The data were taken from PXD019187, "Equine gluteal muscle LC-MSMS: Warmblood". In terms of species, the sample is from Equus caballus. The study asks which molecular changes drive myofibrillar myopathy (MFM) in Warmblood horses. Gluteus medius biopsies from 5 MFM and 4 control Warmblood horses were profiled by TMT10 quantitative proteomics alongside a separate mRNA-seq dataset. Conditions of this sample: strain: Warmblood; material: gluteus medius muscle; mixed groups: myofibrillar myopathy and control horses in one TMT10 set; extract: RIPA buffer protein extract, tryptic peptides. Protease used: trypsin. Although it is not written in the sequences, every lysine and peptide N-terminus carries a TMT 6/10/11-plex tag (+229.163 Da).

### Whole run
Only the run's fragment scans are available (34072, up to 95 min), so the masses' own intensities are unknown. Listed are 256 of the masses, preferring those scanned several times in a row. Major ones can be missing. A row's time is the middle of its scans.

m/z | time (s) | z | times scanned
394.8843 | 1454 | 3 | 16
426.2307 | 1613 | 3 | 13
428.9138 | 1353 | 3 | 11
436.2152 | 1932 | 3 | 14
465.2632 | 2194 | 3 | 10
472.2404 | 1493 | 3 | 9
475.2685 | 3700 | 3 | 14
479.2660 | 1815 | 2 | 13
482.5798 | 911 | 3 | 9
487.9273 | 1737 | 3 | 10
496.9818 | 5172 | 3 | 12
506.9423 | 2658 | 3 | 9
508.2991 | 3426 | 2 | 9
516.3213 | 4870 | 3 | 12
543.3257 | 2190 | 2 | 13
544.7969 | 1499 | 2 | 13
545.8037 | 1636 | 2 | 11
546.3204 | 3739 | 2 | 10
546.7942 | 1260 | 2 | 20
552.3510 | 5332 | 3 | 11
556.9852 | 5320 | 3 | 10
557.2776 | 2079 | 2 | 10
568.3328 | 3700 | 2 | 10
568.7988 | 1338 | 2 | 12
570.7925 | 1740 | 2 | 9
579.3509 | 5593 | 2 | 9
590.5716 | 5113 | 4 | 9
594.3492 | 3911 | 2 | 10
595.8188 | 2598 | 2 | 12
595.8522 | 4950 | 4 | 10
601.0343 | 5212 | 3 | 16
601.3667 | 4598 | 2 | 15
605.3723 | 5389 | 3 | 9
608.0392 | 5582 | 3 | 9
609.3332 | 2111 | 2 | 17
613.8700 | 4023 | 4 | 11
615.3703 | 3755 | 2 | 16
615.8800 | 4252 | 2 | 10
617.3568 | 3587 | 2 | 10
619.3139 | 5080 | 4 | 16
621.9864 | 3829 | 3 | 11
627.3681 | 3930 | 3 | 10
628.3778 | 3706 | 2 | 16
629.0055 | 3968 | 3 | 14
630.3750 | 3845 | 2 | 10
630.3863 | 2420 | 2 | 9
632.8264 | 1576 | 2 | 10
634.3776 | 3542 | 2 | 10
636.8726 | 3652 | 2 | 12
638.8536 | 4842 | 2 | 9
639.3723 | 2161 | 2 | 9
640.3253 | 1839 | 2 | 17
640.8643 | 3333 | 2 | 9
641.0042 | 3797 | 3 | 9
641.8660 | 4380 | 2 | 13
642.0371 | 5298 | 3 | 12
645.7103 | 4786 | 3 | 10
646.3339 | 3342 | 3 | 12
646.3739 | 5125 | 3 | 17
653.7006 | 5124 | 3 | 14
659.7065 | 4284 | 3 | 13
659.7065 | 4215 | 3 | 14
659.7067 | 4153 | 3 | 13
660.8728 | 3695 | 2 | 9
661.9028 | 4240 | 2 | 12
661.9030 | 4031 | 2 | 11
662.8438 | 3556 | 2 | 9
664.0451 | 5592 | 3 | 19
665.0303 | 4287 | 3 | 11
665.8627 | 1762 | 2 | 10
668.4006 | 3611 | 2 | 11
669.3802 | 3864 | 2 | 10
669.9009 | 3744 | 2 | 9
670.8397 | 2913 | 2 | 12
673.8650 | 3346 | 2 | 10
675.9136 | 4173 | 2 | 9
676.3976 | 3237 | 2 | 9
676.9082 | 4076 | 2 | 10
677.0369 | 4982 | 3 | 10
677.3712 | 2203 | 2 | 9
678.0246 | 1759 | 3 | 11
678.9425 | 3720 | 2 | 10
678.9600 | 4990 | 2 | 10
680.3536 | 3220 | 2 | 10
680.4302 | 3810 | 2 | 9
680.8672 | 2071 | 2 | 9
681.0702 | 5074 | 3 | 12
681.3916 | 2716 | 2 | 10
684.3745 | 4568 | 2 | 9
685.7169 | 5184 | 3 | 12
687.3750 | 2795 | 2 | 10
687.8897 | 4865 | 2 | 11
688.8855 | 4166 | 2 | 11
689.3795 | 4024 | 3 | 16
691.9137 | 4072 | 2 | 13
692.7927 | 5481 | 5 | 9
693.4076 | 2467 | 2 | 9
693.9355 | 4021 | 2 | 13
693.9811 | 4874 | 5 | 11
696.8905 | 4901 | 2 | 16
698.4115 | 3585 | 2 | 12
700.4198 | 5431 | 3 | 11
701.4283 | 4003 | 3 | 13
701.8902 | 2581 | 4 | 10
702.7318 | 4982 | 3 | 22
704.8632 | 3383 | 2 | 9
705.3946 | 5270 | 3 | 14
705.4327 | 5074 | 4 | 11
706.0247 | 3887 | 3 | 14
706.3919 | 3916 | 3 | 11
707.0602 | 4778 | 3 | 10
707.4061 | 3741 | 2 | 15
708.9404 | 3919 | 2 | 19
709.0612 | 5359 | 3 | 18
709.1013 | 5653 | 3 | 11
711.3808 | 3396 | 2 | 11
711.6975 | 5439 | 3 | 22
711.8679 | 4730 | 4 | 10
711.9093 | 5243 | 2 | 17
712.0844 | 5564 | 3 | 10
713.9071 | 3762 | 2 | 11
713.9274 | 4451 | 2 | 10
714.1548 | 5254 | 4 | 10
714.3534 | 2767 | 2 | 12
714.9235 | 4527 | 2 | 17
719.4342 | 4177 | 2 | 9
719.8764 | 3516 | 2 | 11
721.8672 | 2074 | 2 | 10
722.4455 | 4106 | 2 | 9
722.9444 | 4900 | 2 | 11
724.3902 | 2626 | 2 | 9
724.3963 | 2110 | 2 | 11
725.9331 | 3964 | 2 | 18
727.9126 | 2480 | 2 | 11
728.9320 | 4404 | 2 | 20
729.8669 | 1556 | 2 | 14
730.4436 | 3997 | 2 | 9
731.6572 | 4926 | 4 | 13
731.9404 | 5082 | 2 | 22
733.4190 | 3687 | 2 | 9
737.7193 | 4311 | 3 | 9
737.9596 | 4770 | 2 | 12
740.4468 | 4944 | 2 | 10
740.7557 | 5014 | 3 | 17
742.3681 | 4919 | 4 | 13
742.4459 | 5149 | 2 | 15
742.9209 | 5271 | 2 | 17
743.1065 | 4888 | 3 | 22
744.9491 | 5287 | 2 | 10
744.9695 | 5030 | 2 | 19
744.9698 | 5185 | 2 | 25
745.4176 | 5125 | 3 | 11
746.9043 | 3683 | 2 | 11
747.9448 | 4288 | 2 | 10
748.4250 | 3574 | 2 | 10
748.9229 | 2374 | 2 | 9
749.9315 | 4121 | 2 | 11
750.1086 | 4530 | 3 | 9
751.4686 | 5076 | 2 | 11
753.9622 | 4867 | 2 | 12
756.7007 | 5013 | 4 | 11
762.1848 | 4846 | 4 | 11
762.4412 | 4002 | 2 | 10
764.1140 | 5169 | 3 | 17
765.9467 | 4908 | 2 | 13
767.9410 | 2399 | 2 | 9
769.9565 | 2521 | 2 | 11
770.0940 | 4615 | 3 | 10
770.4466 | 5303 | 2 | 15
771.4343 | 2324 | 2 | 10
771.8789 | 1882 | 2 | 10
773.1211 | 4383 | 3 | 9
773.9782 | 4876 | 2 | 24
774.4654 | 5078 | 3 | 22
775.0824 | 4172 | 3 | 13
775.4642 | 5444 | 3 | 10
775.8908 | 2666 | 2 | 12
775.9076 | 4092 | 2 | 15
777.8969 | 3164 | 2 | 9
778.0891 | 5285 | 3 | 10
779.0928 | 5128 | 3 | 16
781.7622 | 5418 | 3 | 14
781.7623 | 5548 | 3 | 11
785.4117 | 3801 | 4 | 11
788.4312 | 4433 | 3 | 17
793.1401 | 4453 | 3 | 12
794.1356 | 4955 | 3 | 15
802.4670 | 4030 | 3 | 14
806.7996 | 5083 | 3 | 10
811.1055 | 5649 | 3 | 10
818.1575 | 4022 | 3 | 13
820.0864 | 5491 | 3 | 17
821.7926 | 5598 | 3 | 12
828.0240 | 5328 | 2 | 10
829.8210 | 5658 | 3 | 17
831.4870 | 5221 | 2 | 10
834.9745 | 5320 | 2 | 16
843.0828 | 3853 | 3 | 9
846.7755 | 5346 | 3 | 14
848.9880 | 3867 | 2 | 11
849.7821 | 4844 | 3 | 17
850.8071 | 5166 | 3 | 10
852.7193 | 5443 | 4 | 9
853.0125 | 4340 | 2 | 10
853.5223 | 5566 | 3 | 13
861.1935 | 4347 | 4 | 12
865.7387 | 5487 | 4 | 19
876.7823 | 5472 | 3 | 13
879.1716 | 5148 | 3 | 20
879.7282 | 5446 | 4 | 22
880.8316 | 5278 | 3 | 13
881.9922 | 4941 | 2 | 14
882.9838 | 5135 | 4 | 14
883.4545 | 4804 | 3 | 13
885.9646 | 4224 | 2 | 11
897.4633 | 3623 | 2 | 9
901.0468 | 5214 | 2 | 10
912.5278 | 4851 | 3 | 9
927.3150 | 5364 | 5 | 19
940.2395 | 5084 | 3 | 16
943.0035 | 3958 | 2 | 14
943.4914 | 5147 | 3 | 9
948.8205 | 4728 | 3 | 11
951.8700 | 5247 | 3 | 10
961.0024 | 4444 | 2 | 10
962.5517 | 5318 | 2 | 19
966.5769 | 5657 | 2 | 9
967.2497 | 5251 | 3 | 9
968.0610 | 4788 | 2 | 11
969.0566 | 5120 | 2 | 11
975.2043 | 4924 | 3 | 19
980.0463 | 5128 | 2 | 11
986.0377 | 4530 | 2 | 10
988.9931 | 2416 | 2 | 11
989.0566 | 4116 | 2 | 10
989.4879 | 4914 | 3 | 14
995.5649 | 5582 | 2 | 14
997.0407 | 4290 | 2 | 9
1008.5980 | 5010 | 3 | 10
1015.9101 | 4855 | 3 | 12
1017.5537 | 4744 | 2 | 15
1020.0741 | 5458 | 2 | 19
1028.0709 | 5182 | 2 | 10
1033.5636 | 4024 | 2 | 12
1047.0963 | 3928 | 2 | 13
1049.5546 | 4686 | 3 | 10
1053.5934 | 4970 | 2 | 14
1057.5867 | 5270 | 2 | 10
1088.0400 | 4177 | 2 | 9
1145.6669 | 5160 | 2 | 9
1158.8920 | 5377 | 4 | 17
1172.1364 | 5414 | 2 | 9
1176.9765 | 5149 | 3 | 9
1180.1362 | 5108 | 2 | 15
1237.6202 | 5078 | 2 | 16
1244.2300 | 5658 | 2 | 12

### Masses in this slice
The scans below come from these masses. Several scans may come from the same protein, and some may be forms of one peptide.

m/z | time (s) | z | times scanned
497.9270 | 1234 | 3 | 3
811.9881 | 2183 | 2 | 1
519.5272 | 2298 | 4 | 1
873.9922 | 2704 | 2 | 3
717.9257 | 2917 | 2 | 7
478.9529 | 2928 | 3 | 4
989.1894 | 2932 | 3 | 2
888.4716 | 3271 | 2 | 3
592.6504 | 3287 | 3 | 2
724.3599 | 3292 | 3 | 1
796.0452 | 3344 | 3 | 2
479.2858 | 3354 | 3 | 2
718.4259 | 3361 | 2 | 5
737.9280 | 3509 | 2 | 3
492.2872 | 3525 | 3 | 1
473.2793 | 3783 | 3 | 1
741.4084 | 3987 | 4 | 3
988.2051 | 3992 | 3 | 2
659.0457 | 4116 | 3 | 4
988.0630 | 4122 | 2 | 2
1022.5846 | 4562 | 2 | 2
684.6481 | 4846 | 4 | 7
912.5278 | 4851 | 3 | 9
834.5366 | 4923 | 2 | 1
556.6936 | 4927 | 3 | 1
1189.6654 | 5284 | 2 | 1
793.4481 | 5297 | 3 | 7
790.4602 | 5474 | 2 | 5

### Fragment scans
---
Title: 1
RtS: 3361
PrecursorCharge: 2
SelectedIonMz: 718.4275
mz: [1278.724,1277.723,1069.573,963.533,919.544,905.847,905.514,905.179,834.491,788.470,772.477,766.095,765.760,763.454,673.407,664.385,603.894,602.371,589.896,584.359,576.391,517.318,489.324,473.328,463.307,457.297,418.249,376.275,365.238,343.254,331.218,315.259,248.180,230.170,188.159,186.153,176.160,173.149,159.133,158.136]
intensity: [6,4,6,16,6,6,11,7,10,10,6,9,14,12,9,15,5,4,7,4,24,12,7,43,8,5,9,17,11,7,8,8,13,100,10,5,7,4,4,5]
Plausible peptides:
* TSVFVAEPK 0.99
Peaks accounted for: 230.170: cleaved tag, 331.218: b1, 376.275: y1, 418.249: b2, 473.328: y2, 489.324: a3, 517.318: b3, 584.359: y3-H2O, 602.371: y3, 664.385: b4, 673.407: y4, 763.454: b5, 772.477: y5, 834.491: b6, 919.544: y6, 963.533: b7

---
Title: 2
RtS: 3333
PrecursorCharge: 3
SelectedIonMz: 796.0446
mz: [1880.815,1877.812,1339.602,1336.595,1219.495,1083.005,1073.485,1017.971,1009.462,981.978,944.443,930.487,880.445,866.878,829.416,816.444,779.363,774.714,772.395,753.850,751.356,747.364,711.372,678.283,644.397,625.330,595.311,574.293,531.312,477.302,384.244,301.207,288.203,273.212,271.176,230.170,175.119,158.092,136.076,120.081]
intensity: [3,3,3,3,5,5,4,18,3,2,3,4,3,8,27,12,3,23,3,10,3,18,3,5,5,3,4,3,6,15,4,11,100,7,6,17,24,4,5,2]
Plausible peptides:
* AM[Oxidation]FLGDNYREDGPTGNDIR 0.99
Peaks accounted for: 120.081: immonium F, 136.076: immonium Y, 158.092: y1-NH3, 175.119: y1, 230.170: cleaved tag, 271.176: y2-NH3, 273.212: a1, 288.203: y2, 301.207: b1, 384.244: b2-CH4SO, 531.312: b3-CH4SO, 574.293: y5, 595.311: b3, 644.397: b4-CH4SO, 753.850: y13 2+, 772.395: y7, 774.714: prec-CH4SO 3+, 779.363: b11 2+, 816.444: b6-CH4SO, 829.416: y8, 880.445: b6, 930.487: b7-CH4SO, 944.443: y9, 1073.485: y10

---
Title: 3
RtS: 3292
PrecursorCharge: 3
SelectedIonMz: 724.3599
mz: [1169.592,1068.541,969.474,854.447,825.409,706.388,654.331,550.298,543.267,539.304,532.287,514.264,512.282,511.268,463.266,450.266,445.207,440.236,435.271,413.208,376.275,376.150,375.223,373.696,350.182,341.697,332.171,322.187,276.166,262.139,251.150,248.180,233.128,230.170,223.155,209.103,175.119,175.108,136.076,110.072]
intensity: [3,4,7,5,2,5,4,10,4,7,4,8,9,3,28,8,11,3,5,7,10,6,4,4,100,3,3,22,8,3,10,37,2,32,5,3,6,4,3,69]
Plausible peptides:
* M[Oxidation]HPYDLTVDSLDVHAGR 0.99
Peaks accounted for: 110.072: immonium H, 136.076: immonium Y, 175.119: y1, 230.170: cleaved tag, 376.150: int. PYD, 440.236: y4, 445.207: b5 2+, 450.266: b2-CH4SO, 514.264: b2, 539.304: y5, 543.267: b7-H2O 2+, 654.331: y6, 825.409: b5-CH4SO, 854.447: y8, 969.474: y9, 1068.541: y10, 1169.592: y11

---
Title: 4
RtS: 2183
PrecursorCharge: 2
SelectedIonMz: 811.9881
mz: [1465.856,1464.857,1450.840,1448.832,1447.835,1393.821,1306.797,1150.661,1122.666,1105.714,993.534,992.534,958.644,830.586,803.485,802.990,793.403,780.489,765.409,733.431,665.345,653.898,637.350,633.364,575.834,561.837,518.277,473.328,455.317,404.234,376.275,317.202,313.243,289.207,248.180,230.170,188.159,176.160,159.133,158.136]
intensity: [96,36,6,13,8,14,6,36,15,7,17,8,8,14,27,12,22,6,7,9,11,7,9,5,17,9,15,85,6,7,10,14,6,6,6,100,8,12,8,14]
Plausible peptides:
* SSNFQKPK 0.99
Peaks accounted for: 230.170: cleaved tag, 289.207: a1, 317.202: b1, 376.275: y1, 404.234: b2, 455.317: y2-H2O, 473.328: y2, 518.277: b3, 575.834: b6 2+, 637.350: a4, 653.898: y7 2+, 665.345: b4, 765.409: a5, 793.403: b5, 802.990: prec-H2O 2+, 803.485: prec-NH3 2+, 830.586: y3, 958.644: y4, 1105.714: y5, 1122.666: a6, 1150.661: b6, 1306.797: y7

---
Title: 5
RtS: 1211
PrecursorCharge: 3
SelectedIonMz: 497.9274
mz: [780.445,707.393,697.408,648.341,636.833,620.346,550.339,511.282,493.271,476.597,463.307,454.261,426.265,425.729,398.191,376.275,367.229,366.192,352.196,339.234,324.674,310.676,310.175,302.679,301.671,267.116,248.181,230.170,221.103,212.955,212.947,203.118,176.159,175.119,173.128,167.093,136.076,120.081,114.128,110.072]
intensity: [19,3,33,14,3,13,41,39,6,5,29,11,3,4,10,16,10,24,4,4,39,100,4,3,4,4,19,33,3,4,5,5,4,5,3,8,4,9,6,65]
Plausible peptides:
* HSGHM[Oxidation]FSSK 0.99
Peaks accounted for: 110.072: immonium H, 120.081: immonium F, 230.170: cleaved tag, 324.674: b4 2+, 339.234: a1, 367.229: b1, 376.275: y1, 398.191: b5 2+, 426.265: a2, 454.261: b2, 463.307: y2, 476.597: prec-CH4SO 3+, 493.271: b3-H2O, 511.282: b3, 550.339: y3, 620.346: a4, 648.341: b4, 697.408: y4, 780.445: y5-CH4SO

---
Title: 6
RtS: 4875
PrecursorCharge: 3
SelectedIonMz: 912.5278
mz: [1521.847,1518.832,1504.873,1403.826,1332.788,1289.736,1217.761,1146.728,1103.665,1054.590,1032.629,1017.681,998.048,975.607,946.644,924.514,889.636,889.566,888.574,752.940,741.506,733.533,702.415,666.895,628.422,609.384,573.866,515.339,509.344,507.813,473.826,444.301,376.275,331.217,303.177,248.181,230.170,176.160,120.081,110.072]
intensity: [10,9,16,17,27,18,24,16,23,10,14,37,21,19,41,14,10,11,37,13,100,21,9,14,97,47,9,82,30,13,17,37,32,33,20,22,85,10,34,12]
Plausible peptides:
* TLALLFSGAQTADAEAGGVKK 0.99
Peaks accounted for: 120.081: immonium F, 230.170: cleaved tag, 331.217: b1, 376.275: y1, 444.301: b2, 473.826: y5 2+, 509.344: y6 2+, 515.339: b3, 573.866: y7 2+, 609.384: y8 2+, 628.422: b4, 666.895: y9 2+, 702.415: y10 2+, 733.533: y2, 741.506: b5, 752.940: y11 2+, 888.574: b6, 924.514: y15 2+, 946.644: y5, 975.607: b7, 998.048: y16 2+, 1017.681: y6, 1032.629: b8, 1054.590: y17 2+, 1103.665: b9, 1146.728: y7, 1217.761: y8, 1504.873: y11, 1518.832: b13

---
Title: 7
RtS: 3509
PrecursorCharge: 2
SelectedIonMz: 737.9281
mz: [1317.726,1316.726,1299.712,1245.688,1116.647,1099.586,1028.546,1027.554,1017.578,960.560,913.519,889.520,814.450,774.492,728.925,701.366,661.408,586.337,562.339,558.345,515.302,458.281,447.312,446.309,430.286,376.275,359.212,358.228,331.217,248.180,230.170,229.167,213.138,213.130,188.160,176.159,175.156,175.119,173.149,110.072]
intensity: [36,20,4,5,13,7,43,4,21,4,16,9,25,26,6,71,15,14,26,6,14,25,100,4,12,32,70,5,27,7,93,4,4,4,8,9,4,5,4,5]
Plausible peptides:
* EVGADLVDAK 0.99
Peaks accounted for: 230.170: cleaved tag, 331.217: a1, 359.212: b1, 376.275: y1, 430.286: a2, 447.312: y2, 458.281: b2, 515.302: b3, 558.345: a4, 562.339: y3, 586.337: b4, 661.408: y4, 701.366: b5, 728.925: prec-H2O 2+, 774.492: y5, 814.450: b6, 889.520: y6, 913.519: b7, 960.560: y7, 1017.578: y8, 1028.546: b8, 1099.586: b9, 1116.647: y9

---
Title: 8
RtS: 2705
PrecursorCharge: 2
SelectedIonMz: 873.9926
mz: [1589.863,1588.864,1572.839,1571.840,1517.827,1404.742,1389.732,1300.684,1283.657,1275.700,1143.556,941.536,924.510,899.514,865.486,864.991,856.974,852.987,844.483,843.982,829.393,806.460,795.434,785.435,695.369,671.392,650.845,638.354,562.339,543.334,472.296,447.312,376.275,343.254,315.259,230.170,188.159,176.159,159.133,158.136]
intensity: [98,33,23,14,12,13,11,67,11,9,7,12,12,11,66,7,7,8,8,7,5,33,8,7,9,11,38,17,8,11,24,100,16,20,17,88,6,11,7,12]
Plausible peptides:
* IEAQNRPFDAK 0.99
Peaks accounted for: 230.170: cleaved tag, 315.259: a1, 343.254: b1, 376.275: y1, 447.312: y2, 472.296: b2, 543.334: b3, 562.339: y3, 638.354: y9 2+, 650.845: b9 2+, 671.392: b4, 785.435: b5, 806.460: y5, 864.991: prec-H2O 2+, 865.486: prec-NH3 2+, 924.510: b6-NH3, 941.536: b6, 1275.700: y9, 1283.657: b9-NH3, 1300.684: b9, 1404.742: y10

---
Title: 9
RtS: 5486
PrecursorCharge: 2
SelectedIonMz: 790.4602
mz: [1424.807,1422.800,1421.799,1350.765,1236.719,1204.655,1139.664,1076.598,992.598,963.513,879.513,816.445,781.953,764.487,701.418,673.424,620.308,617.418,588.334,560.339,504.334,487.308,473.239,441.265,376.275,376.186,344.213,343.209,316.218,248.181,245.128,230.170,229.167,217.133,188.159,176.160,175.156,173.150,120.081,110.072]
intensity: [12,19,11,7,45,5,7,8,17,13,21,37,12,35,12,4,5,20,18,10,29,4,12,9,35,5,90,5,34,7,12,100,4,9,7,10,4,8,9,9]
Plausible peptides:
* NPFLDFLQK 0.99
Peaks accounted for: 120.081: immonium F, 217.133: int. PF-CO, 230.170: cleaved tag, 245.128: int. PF, 316.218: a1, 344.213: b1, 376.186: int. FLD, 376.275: y1, 441.265: b2, 473.239: int. PFLD, 487.308: y2-NH3, 504.334: y2, 560.339: a3, 588.334: b3, 617.418: y3, 620.308: int. PFLDF, 673.424: a4, 701.418: b4, 764.487: y4, 781.953: prec-NH3 2+, 816.445: b5, 879.513: y5, 963.513: b6, 992.598: y6, 1076.598: b7, 1139.664: y7, 1204.655: b8, 1236.719: y8

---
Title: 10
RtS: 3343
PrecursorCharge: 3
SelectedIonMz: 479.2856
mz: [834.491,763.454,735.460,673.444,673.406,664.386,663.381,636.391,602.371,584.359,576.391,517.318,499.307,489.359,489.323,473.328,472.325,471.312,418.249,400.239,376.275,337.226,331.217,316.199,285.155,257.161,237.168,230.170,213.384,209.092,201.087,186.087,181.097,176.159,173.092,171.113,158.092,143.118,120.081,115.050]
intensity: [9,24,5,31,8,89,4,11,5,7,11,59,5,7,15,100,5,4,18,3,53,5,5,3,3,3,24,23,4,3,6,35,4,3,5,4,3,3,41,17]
Same neutral mass as scan 1, in a different charge state and at about the same time. Recurring here: scan 1's b3, b4, b5, b6, y1, y2, y3 and y4.
Plausible peptides:
* TSVFVAEPK 0.99
Peaks accounted for: 120.081: immonium F, 143.118: int. VA-CO, 171.113: int. VA, 173.092: int. AE-CO, 201.087: int. AE, 230.170: cleaved tag, 237.168: y2 2+, 331.217: b1, 376.275: y1, 400.239: b2-H2O, 418.249: b2, 473.328: y2, 489.323: a3, 499.307: b3-H2O, 517.318: b3, 584.359: y3-H2O, 602.371: y3, 636.391: a4, 664.386: b4, 673.406: y4, 735.460: a5, 763.454: b5, 834.491: b6

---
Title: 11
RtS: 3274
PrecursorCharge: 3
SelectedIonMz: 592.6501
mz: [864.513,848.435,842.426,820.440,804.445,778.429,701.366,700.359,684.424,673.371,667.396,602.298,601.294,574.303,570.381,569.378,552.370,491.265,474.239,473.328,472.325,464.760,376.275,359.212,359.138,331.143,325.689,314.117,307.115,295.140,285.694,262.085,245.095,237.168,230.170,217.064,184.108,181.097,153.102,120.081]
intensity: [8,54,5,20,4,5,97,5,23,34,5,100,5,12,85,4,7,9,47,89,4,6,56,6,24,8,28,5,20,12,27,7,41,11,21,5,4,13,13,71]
Plausible peptides:
* EDQVFPM[Oxidation]NPPK 0.99
Peaks accounted for: 120.081: immonium F, 230.170: cleaved tag, 237.168: y2 2+, 245.095: int. PM[Oxidation], 262.085: int. M[Oxidation]N, 285.694: y3 2+, 359.138: int. PM[Oxidation]N, 359.212: b1, 376.275: y1, 464.760: y6 2+, 473.328: y2, 474.239: b2, 552.370: y3-H2O, 570.381: y3, 574.303: a3, 602.298: b3, 667.396: y4-NH3, 673.371: a4, 684.424: y4, 700.359: y10-H2O 2+, 701.366: b4, 820.440: a5, 848.435: b5, 864.513: y6-CH4SO

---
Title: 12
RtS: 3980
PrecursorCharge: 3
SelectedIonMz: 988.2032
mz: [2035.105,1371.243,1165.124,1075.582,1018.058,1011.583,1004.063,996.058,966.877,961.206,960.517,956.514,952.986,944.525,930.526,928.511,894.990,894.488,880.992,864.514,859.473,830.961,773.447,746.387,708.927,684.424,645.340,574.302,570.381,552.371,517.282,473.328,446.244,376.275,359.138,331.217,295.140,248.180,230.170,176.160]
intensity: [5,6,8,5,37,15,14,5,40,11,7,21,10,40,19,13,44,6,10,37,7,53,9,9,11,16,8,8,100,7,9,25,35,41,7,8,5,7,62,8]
Against scan 11, the neutral mass is about 1186.66 Da heavier. Recurring here: that scan's y1, y2, y3 and y4. Moved by the same mass: scan 11's b5 to 2035.105 (b15 here).
Plausible peptides:
* TDAGATLTVKEDQVFPM[Oxidation]NPPK 0.99
Peaks accounted for: 230.170: cleaved tag, 331.217: b1, 359.138: int. PM[Oxidation]N, 376.275: y1, 446.244: b2, 473.328: y2, 517.282: b3, 552.371: y3-H2O, 570.381: y3, 574.302: b4, 645.340: b5, 684.424: y4, 708.927: b10 2+, 746.387: b6, 773.447: b11 2+, 830.961: b12 2+, 859.473: b7, 864.514: y6-CH4SO, 894.990: b13 2+, 928.511: y6, 944.525: b14 2+, 960.517: b8, 966.877: prec-CH4SO 3+, 1011.583: y7-CH4SO, 1018.058: b15 2+, 1075.582: y7, 2035.105: b15

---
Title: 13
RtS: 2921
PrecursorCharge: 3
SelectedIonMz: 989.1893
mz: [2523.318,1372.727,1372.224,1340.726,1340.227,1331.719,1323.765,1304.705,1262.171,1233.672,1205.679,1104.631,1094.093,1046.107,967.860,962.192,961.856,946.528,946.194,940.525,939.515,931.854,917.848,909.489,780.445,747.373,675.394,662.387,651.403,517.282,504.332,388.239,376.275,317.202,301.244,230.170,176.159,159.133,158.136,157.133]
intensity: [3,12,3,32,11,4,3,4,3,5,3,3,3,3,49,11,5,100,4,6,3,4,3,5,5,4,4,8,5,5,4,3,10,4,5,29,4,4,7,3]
Plausible peptides:
* SAETEKEM[Oxidation]ATM[Oxidation]KEEFQK 0.90
Peaks accounted for: 230.170: cleaved tag, 317.202: b1, 376.275: y1, 388.239: b2, 504.332: y2, 517.282: b3, 651.403: y3, 747.373: b5, 780.445: y4, 909.489: y5, 967.860: prec-CH4SO 3+, 1104.631: b6, 1205.679: a7, 1233.672: b7

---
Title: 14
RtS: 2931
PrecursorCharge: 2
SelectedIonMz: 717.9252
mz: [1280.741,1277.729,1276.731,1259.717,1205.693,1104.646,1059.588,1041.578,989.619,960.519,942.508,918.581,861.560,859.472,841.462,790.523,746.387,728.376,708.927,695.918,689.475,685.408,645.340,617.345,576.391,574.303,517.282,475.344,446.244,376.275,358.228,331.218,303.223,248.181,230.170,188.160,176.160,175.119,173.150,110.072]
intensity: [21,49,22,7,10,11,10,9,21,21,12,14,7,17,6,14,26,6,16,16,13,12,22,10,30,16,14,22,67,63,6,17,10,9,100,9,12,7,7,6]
Compared with scan 12, this peptide measures about 1527.75 Da lighter. The peaks in common include scan 12's b2, b3, b4, b5, b6, b7, b8 and y1.
Plausible peptides:
* TDAGATLTVK 0.99
Peaks accounted for: 230.170: cleaved tag, 303.223: a1, 331.218: b1, 376.275: y1, 446.244: b2, 475.344: y2, 517.282: b3, 574.303: b4, 576.391: y3, 617.345: a5, 645.340: b5, 689.475: y4, 708.927: prec-H2O 2+, 728.376: b6-H2O, 746.387: b6, 790.523: y5, 841.462: b7-H2O, 859.472: b7, 861.560: y6, 918.581: y7, 942.508: b8-H2O, 960.519: b8, 989.619: y8, 1041.578: b9-H2O, 1059.588: b9, 1104.646: y9

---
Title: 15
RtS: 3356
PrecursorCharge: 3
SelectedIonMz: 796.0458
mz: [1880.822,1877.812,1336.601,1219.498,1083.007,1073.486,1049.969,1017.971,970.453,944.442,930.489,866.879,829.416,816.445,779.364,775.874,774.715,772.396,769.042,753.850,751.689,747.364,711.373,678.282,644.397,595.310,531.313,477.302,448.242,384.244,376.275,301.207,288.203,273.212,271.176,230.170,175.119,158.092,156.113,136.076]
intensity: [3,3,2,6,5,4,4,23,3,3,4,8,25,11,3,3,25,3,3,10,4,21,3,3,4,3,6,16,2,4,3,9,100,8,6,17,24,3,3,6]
The same precursor as scan 2 and at about the same time. The peaks in common include that scan's b11 2+, y1, y2, y7, y8, y9, y10 and y13 2+.
Plausible peptides:
* AM[Oxidation]FLGDNYREDGPTGNDIR 0.99
Peaks accounted for: 136.076: immonium Y, 158.092: y1-NH3, 175.119: y1, 230.170: cleaved tag, 271.176: y2-NH3, 273.212: a1, 288.203: y2, 301.207: b1, 384.244: b2-CH4SO, 448.242: b2, 531.313: b3-CH4SO, 595.310: b3, 644.397: b4-CH4SO, 753.850: y13 2+, 772.396: y7, 774.715: prec-CH4SO 3+, 779.364: b11 2+, 816.445: b6-CH4SO, 829.416: y8, 930.489: b7-CH4SO, 944.442: y9, 1049.969: b17 2+, 1073.486: y10

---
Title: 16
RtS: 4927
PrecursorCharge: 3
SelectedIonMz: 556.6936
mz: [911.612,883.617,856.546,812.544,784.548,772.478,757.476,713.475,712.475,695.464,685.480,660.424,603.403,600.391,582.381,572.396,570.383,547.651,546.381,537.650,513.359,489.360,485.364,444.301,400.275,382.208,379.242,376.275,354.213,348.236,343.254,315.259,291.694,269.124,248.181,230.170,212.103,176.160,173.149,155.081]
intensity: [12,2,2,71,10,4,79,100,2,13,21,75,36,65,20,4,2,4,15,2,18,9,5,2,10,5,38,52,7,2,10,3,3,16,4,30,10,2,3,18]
Plausible peptides:
* LGLSLVVPGGGIK 0.99
Peaks accounted for: 155.081: int. PG, 212.103: int. PGG, 230.170: cleaved tag, 269.124: int. PGGG, 315.259: a1, 343.254: b1, 376.275: y1, 379.242: y6 2+, 382.208: int. PGGGI, 400.275: b2, 485.364: a3, 489.360: y2, 513.359: b3, 546.381: y3, 572.396: a4, 582.381: b4-H2O, 600.391: b4, 603.403: y4, 660.424: y5, 685.480: a5, 695.464: b5-H2O, 713.475: b5, 757.476: y6, 784.548: a6, 812.544: b6, 856.546: y7, 883.617: a7, 911.612: b7

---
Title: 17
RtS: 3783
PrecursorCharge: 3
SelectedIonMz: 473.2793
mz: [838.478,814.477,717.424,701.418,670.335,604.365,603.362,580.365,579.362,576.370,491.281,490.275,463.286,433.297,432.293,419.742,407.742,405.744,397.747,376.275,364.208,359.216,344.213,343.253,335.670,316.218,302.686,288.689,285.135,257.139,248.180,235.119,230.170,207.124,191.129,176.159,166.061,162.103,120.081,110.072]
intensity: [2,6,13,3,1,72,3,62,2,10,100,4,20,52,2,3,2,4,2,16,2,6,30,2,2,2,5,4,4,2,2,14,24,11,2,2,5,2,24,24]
Plausible peptides:
* NFLPHFGK 0.99
Peaks accounted for: 110.072: immonium H, 120.081: immonium F, 207.124: int. PH-CO, 230.170: cleaved tag, 235.119: int. PH, 257.139: int. HF-CO, 285.135: int. HF, 316.218: a1, 344.213: b1, 359.216: y4 2+, 376.275: y1, 407.742: y5 2+, 419.742: b5 2+, 433.297: y2, 463.286: a2, 491.281: b2, 576.370: a3, 580.365: y3, 604.365: b3, 701.418: b4, 717.424: y4, 814.477: y5, 838.478: b5

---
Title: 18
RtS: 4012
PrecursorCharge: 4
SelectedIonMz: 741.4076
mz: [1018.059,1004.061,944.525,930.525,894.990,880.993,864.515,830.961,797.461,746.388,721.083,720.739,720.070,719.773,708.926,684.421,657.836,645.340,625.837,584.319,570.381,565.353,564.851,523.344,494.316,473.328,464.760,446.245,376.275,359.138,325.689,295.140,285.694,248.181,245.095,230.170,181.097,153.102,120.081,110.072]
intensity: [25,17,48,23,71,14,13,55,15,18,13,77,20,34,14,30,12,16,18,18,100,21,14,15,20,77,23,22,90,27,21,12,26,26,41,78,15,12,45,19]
Same neutral mass as scan 12, in a different charge state. The peaks in common include that scan's b12 2+, b13 2+, b14 2+, b15 2+, y1, y2, y3 and y4.
Plausible peptides:
* TDAGATLTVKEDQVFPM[Oxidation]NPPK 0.99
Peaks accounted for: 120.081: immonium F, 230.170: cleaved tag, 245.095: int. PM[Oxidation], 285.694: y3 2+, 359.138: int. PM[Oxidation]N, 376.275: y1, 446.245: b2, 464.760: y6 2+, 473.328: y2, 570.381: y3, 645.340: b5, 684.421: y4, 708.926: b10 2+, 746.388: b6, 830.961: b12 2+, 864.515: y6-CH4SO, 894.990: b13 2+, 944.525: b14 2+, 1018.059: b15 2+

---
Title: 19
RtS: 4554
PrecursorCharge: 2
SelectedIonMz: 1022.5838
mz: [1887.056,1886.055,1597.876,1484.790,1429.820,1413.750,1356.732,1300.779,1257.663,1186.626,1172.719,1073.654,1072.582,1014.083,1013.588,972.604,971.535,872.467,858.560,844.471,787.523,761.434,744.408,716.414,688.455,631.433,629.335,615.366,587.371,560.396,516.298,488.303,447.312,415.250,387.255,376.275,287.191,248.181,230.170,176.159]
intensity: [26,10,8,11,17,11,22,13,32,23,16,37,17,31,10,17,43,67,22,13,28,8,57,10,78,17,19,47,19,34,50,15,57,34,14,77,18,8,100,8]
Plausible peptides:
* GQTVEQVTNAVGALAK 0.99
Peaks accounted for: 230.170: cleaved tag, 287.191: b1, 376.275: y1, 387.255: a2, 415.250: b2, 447.312: y2, 488.303: a3, 516.298: b3, 560.396: y3, 587.371: a4, 615.366: b4, 631.433: y4, 688.455: y5, 716.414: a5, 744.408: b5, 787.523: y6, 844.471: a6, 858.560: y7, 872.467: b6, 971.535: b7, 972.604: y8, 1013.588: prec-H2O 2+, 1014.083: prec-NH3 2+, 1072.582: b8, 1073.654: y9, 1172.719: y10, 1186.626: b9, 1257.663: b10, 1300.779: y11, 1356.732: b11, 1413.750: b12, 1429.820: y12, 1484.790: b13, 1597.876: b14

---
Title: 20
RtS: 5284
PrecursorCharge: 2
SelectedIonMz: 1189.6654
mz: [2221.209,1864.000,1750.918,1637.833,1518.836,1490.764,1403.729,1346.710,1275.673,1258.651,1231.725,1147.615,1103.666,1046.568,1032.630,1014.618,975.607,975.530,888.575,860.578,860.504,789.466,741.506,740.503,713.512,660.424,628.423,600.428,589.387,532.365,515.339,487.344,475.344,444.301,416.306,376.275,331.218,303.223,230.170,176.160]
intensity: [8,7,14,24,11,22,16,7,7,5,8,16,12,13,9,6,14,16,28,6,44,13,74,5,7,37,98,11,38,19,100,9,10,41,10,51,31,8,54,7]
Compared with scan 6, this peptide measures about 357.25 Da lighter. Shared peaks include that scan's b4, b5, b6, b7, b8, b9, b13 and y1. Shifted by that mass: scan 6's y5 to 589.387 (y4 here), y6 to 660.424 (y5 here), y7 to 789.466 (y6 here), y8 to 860.504 (y7 here), y11 to 1147.615 (y10 here).
Plausible peptides:
* TLALLFSGAQTADAEAGGVK 0.99
Peaks accounted for: 230.170: cleaved tag, 303.223: a1, 331.218: b1, 376.275: y1, 416.306: a2, 444.301: b2, 475.344: y2, 487.344: a3, 515.339: b3, 532.365: y3, 589.387: y4, 600.428: a4, 628.423: b4, 660.424: y5, 713.512: a5, 741.506: b5, 789.466: y6, 860.504: y7, 860.578: a6, 888.575: b6, 975.530: y8, 975.607: b7, 1014.618: b8-H2O, 1032.630: b8, 1046.568: y9, 1103.666: b9, 1147.615: y10, 1231.725: b10, 1258.651: y11-NH3, 1275.673: y11, 1346.710: y12, 1403.729: y13, 1490.764: y14, 1518.836: b13, 1637.833: y15, 1750.918: y16, 1864.000: y17

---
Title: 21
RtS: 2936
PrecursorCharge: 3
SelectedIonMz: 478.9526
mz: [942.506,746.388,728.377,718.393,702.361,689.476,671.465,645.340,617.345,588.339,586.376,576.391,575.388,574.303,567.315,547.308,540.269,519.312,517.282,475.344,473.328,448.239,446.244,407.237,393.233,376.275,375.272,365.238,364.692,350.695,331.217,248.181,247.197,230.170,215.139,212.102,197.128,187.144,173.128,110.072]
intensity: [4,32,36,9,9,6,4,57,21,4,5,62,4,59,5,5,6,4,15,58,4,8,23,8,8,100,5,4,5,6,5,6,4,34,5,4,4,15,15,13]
The same neutral mass as scan 14, at another charge and at about the same time. Recurring here: that scan's b3, b4, b5, b6, y1, y2, y3 and y4.
Plausible peptides:
* TDAGATLTVK 0.99
Peaks accounted for: 187.144: int. TL-CO, 197.128: int. TL-H2O, 215.139: int. TL, 230.170: cleaved tag, 331.217: b1, 376.275: y1, 446.244: b2, 475.344: y2, 517.282: b3, 574.303: b4, 576.391: y3, 617.345: a5, 645.340: b5, 671.465: y4-H2O, 689.476: y4, 718.393: a6, 728.377: b6-H2O, 746.388: b6, 942.506: b8-H2O

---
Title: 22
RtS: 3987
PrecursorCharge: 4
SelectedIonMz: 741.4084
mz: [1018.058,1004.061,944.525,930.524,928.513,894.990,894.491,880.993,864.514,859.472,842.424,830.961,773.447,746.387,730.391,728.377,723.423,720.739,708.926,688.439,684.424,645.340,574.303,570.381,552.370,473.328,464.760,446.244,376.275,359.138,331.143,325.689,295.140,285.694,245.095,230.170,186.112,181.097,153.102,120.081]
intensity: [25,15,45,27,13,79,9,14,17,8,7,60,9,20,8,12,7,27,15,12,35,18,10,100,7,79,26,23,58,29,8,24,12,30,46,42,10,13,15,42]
Same precursor as scan 18 and at about the same time. The peaks in common include that scan's b14 2+, b15 2+, y1, y2, y3, y3 2+, y4 and y6 2+.
Plausible peptides:
* TDAGATLTVKEDQVFPM[Oxidation]NPPK 0.99
Peaks accounted for: 120.081: immonium F, 230.170: cleaved tag, 245.095: int. PM[Oxidation], 285.694: y3 2+, 359.138: int. PM[Oxidation]N, 376.275: y1, 446.244: b2, 464.760: y6 2+, 473.328: y2, 552.370: y3-H2O, 570.381: y3, 574.303: b4, 645.340: b5, 684.424: y4, 708.926: b10 2+, 728.377: b6-H2O, 730.391: int. KEDQ, 746.387: b6, 773.447: b11 2+, 830.961: b12 2+, 859.472: b7, 864.514: y6-CH4SO, 894.990: b13 2+, 928.513: y6, 944.525: b14 2+, 1018.058: b15 2+

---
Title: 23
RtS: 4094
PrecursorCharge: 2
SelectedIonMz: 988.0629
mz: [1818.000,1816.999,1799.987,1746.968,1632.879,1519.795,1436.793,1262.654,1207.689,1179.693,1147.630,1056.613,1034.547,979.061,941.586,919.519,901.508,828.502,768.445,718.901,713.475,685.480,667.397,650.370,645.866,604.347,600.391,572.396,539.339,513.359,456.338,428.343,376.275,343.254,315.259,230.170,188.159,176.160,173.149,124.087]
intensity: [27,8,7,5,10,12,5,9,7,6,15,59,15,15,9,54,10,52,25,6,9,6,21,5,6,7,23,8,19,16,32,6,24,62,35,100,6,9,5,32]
Plausible peptides:
* LLASIDIDHTQYK 0.99
Peaks accounted for: 230.170: cleaved tag, 315.259: a1, 343.254: b1, 376.275: y1, 428.343: a2, 456.338: b2, 539.339: y2, 604.347: b9 2+, 645.866: b10-H2O 2+, 650.370: y3-NH3, 667.397: y3, 718.901: b11 2+, 768.445: y4, 979.061: prec-H2O 2+, 1179.693: a9, 1207.689: b9, 1436.793: b11, 1519.795: y11, 1632.879: y12

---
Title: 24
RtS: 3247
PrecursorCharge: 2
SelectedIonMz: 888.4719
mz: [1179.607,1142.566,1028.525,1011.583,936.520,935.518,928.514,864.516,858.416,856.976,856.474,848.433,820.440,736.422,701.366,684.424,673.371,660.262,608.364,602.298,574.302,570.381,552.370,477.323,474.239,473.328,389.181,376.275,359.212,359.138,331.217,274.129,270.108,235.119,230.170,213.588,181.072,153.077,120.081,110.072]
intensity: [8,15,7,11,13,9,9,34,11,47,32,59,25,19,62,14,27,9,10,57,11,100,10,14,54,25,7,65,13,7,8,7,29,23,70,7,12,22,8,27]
Same neutral mass as scan 11, in a different charge state and at about the same time. Shared peaks include scan 11's b2, b3, b4, b5, y1, y2, y3 and y4.
Plausible peptides:
* EDQVFPM[Oxidation]NPPK 0.99
Peaks accounted for: 120.081: immonium F, 230.170: cleaved tag, 331.217: a1, 359.138: int. PM[Oxidation]N, 359.212: b1, 376.275: y1, 473.328: y2, 474.239: b2, 552.370: y3-H2O, 570.381: y3, 574.302: a3, 602.298: b3, 673.371: a4, 684.424: y4, 701.366: b4, 820.440: a5, 848.433: b5, 856.474: prec-CH4SO 2+, 856.976: prec-CH4SO 2+ M+1, 864.516: y6-CH4SO, 928.514: y6, 1011.583: y7-CH4SO, 1028.525: b7-CH4SO, 1142.566: b8-CH4SO

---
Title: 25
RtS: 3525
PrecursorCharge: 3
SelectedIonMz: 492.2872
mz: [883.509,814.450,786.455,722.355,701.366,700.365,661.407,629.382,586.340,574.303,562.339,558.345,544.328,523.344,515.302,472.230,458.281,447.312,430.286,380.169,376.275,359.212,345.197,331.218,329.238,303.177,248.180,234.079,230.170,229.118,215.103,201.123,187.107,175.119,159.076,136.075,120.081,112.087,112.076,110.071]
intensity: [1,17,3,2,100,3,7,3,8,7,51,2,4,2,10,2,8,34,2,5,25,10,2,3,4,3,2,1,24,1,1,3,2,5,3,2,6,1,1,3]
Same neutral mass as scan 7, in a different charge state and at about the same time. Recurring here: that scan's b3, b4, b5, b6, y1, y2, y3 and y4.
Plausible peptides:
* EVGADLVDAK 0.99
Peaks accounted for: 187.107: int. VD-CO, 201.123: int. DL-CO, 215.103: int. VD, 229.118: int. DL, 230.170: cleaved tag, 331.218: a1, 359.212: b1, 376.275: y1, 430.286: a2, 447.312: y2, 458.281: b2, 515.302: b3, 544.328: y3-H2O, 558.345: a4, 562.339: y3, 586.340: b4, 661.407: y4, 701.366: b5, 786.455: a6, 814.450: b6

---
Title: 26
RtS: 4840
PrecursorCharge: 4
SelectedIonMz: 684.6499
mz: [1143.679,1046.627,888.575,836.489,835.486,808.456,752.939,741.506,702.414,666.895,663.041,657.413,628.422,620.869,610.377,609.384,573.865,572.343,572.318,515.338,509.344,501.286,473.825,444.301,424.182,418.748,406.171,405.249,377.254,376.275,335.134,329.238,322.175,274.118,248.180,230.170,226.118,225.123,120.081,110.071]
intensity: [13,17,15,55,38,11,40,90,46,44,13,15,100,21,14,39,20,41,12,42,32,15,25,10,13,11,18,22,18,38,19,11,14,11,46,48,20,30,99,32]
Same neutral mass as scan 6, in a different charge state. Recurring here: that scan's y1, y5 2+, y6 2+, y7 2+, y8 2+, y9 2+, y10 2+ and y11 2+.
Plausible peptides:
* TLALLFSGAQTADAEAGGVKK 0.99
Peaks accounted for: 120.081: immonium F, 230.170: cleaved tag, 376.275: y1, 444.301: b2, 473.825: y5 2+, 509.344: y6 2+, 515.338: b3, 573.865: y7 2+, 609.384: y8 2+, 628.422: b4, 666.895: y9 2+, 702.414: y10 2+, 741.506: b5, 752.939: y11 2+, 808.456: y12-NH3 2+, 888.575: b6

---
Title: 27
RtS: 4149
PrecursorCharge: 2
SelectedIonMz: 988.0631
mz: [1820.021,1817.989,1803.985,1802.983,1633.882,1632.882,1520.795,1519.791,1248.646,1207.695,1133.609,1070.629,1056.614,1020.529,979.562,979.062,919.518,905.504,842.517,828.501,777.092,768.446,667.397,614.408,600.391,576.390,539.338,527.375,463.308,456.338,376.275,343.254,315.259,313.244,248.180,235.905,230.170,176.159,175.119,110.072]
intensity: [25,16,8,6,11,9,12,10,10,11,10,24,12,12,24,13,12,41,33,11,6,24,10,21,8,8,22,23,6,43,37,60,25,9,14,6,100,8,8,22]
Same precursor as scan 23. Shared peaks include scan 23's b2, b9, y1, y2, y3, y4, y11 and y12.
Plausible peptides:
* LLASIDIDHTQYK 0.99
Peaks accounted for: 110.072: immonium H, 230.170: cleaved tag, 315.259: a1, 343.254: b1, 376.275: y1, 456.338: b2, 527.375: b3, 539.338: y2, 614.408: b4, 667.397: y3, 768.446: y4, 842.517: b6, 905.504: y5, 979.062: prec-H2O 2+, 979.562: prec-NH3 2+, 1020.529: y6, 1070.629: b8, 1133.609: y7, 1207.695: b9, 1248.646: y8, 1519.791: y11, 1520.795: y11 M+1, 1632.882: y12, 1633.882: y12 M+1

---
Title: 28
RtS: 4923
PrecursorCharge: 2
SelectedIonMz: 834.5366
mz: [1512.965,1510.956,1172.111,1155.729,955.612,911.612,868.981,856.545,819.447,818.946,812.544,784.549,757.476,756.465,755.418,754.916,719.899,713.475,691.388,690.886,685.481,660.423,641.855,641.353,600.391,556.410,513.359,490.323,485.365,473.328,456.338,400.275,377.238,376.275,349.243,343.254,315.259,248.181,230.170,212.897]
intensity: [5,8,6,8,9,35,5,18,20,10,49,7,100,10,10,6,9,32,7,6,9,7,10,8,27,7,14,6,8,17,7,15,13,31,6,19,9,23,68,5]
The same neutral mass as scan 16, in a different charge state and at about the same time. Recurring here: that scan's b4, b5, b6, b7, y1, y5, y6 and y7.
Plausible peptides:
* LGLSLVVPGGGIK 0.99
Peaks accounted for: 230.170: cleaved tag, 315.259: a1, 343.254: b1, 376.275: y1, 400.275: b2, 485.365: a3, 513.359: b3, 600.391: b4, 660.423: y5, 685.481: a5, 713.475: b5, 757.476: y6, 784.549: a6, 812.544: b6, 856.545: y7, 911.612: b7, 955.612: y8, 1155.729: y10

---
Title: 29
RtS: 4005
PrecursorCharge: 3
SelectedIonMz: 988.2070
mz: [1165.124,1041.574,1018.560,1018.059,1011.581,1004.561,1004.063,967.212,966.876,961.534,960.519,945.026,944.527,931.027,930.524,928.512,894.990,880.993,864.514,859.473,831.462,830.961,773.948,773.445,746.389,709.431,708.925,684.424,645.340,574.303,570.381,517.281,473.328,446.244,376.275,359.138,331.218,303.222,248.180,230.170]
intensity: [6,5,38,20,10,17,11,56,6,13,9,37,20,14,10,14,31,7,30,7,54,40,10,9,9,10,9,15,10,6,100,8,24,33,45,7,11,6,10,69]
Same neutral mass as scan 18, at another charge and at about the same time. The peaks in common include scan 18's b12 2+, b13 2+, b14 2+, b15 2+, y1, y2, y3 and y4.
Plausible peptides:
* TDAGATLTVKEDQVFPM[Oxidation]NPPK 0.99
Peaks accounted for: 230.170: cleaved tag, 303.222: a1, 331.218: b1, 359.138: int. PM[Oxidation]N, 376.275: y1, 446.244: b2, 473.328: y2, 517.281: b3, 570.381: y3, 574.303: b4, 645.340: b5, 684.424: y4, 708.925: b10 2+, 709.431: b10 2+ M+1, 746.389: b6, 773.445: b11 2+, 773.948: b11 2+ M+1, 830.961: b12 2+, 831.462: y5, 859.473: b7, 864.514: y6-CH4SO, 894.990: b13 2+, 928.512: y6, 944.527: b14 2+, 945.026: b14 2+ M+1, 960.519: b8, 966.876: prec-CH4SO 3+, 1011.581: y7-CH4SO, 1018.059: b15 2+, 1018.560: b15 2+ M+1, 1041.574: b9-H2O

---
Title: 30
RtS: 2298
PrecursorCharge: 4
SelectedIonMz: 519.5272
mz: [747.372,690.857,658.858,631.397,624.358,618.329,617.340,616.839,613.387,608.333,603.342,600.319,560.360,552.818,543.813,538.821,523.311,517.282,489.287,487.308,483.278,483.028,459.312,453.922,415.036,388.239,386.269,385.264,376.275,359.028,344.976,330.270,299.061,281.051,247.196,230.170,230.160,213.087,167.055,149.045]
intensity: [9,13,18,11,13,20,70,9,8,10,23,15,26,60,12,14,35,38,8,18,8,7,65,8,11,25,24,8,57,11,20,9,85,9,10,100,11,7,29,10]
Against scan 13, this peptide measures about 890.47 Da lighter. Recurring here: that scan's b2, b3, b5 and y1.
Plausible peptides:
* SAETEKEM[Oxidation]ATM[Oxidation]K 0.99
Peaks accounted for: 230.170: cleaved tag, 376.275: y1, 388.239: b2, 459.312: y2-CH4SO, 487.308: int. EK, 489.287: a3, 517.282: b3, 523.311: y2, 543.813: b6-H2O 2+, 552.818: b6 2+, 560.360: y3-CH4SO, 600.319: b4-H2O, 608.333: b7-H2O 2+, 617.340: b7 2+, 618.329: b4, 624.358: y3, 631.397: y4-CH4SO, 690.857: b8 2+, 747.372: b5

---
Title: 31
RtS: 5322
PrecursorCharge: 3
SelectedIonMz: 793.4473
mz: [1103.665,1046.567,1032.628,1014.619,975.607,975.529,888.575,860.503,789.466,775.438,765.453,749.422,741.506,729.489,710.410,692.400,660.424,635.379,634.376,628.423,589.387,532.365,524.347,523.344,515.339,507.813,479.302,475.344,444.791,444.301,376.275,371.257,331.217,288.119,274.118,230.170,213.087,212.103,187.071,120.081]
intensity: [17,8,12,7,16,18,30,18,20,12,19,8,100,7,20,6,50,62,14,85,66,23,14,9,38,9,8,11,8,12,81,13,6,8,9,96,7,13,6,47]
The same neutral mass as scan 20, in a different charge state. Recurring here: that scan's y2, y3, y4, y5, y6, y7, y8 and y9.
Plausible peptides:
* TLALLFSGAQTADAEAGGVK 0.99
Peaks accounted for: 120.081: immonium F, 187.071: int. AD, 230.170: cleaved tag, 288.119: int. TAD, 331.217: b1, 376.275: y1, 444.301: b2, 475.344: y2, 515.339: b3, 532.365: y3, 589.387: y4, 628.423: b4, 660.424: y5, 741.506: b5, 789.466: y6, 860.503: y7, 888.575: b6, 975.529: y8, 975.607: b7, 1014.619: b8-H2O, 1032.628: b8, 1046.567: y9, 1103.665: b9

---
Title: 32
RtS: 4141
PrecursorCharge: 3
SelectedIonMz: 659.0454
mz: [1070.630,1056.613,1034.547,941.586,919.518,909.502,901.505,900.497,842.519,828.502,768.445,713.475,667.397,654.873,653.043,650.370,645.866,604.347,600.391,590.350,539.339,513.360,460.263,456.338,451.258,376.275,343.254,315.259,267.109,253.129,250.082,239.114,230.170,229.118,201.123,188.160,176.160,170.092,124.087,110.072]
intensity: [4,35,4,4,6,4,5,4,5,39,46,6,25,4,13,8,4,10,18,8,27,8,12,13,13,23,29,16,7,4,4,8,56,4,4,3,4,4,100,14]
The same neutral mass as scan 27, at another charge and at about the same time. Shared peaks include that scan's b1, b2, b6, b8, y1, y2, y3 and y4.
Plausible peptides:
* LLASIDIDHTQYK 0.99
Peaks accounted for: 110.072: immonium H, 230.170: cleaved tag, 315.259: a1, 343.254: b1, 376.275: y1, 456.338: b2, 539.339: y2, 604.347: b9 2+, 645.866: b10-H2O 2+, 650.370: y3-NH3, 653.043: prec-H2O 3+, 654.873: b10 2+, 667.397: y3, 768.445: y4, 842.519: b6, 1070.630: b8

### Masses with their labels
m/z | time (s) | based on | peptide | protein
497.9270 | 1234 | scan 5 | HSGHM[Oxidation]FSSK | AMPD1
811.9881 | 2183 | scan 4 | SSNFQKPK | MYH2
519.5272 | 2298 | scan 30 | SAETEKEM[Oxidation]ATM[Oxidation]K | MYH2 (or a close relative)
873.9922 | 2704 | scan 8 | IEAQNRPFDAK | MYH2
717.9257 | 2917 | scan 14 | TDAGATLTVK | MYH2
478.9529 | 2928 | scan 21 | TDAGATLTVK | MYH2
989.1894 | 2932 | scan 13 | SAETEKEM[Oxidation]ATM[Oxidation]KEEFQK | MYH2
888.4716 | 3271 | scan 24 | EDQVFPM[Oxidation]NPPK | MYH2
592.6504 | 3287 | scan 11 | EDQVFPM[Oxidation]NPPK | MYH2
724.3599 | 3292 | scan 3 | M[Oxidation]HPYDLTVDSLDVHAGR | AMPD1
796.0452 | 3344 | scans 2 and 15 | AM[Oxidation]FLGDNYREDGPTGNDIR | AMPD1
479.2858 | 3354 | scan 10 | TSVFVAEPK | MYH2
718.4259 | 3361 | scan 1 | TSVFVAEPK | MYH2
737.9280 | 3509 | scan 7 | EVGADLVDAK | AMPD1
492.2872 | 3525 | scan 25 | EVGADLVDAK | AMPD1
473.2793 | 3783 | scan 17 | NFLPHFGK | AMPD1
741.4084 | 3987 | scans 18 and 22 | TDAGATLTVKEDQVFPM[Oxidation]NPPK | MYH2
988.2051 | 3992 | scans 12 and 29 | TDAGATLTVKEDQVFPM[Oxidation]NPPK | MYH2
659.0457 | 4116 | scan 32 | LLASIDIDHTQYK | MYH2
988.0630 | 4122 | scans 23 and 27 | LLASIDIDHTQYK | MYH2
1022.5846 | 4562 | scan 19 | GQTVEQVTNAVGALAK | MYH2
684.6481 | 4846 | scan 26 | TLALLFSGAQTADAEAGGVKK | MYH2
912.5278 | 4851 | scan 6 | TLALLFSGAQTADAEAGGVKK | MYH2
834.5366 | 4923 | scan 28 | LGLSLVVPGGGIK | NAPG
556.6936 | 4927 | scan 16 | LGLSLVVPGGGIK | NAPG
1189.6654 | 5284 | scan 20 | TLALLFSGAQTADAEAGGVK | MYH2
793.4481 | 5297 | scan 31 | TLALLFSGAQTADAEAGGVK | MYH2
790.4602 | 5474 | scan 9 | NPFLDFLQK | AMPD1

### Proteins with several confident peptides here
- Scans 1, 4, 6, 8, 10, 11, 12, 13, 14, 18, 19, 20, 21, 22, 23, 24, 26, 27, 29, 30, 31 and 32: 12 peptides of Myosin-2 (MYH2, Q8MJV1). These scans cover residues 25-44, 64-84, 415-430, 561-568, 617-637, 747-759 and 844-860 of its 1937 residues. 1 of the peptides could also come from a close relative.
- Scans 2, 3, 5, 7, 9, 15, 17 and 25: 6 peptides of AMP deaminase (AMPD1, A0A9L0TJD4). These scans cover residues 350-366, 409-418, 470-477, 518-526, 632-640 and 698-716 of its 747 residues.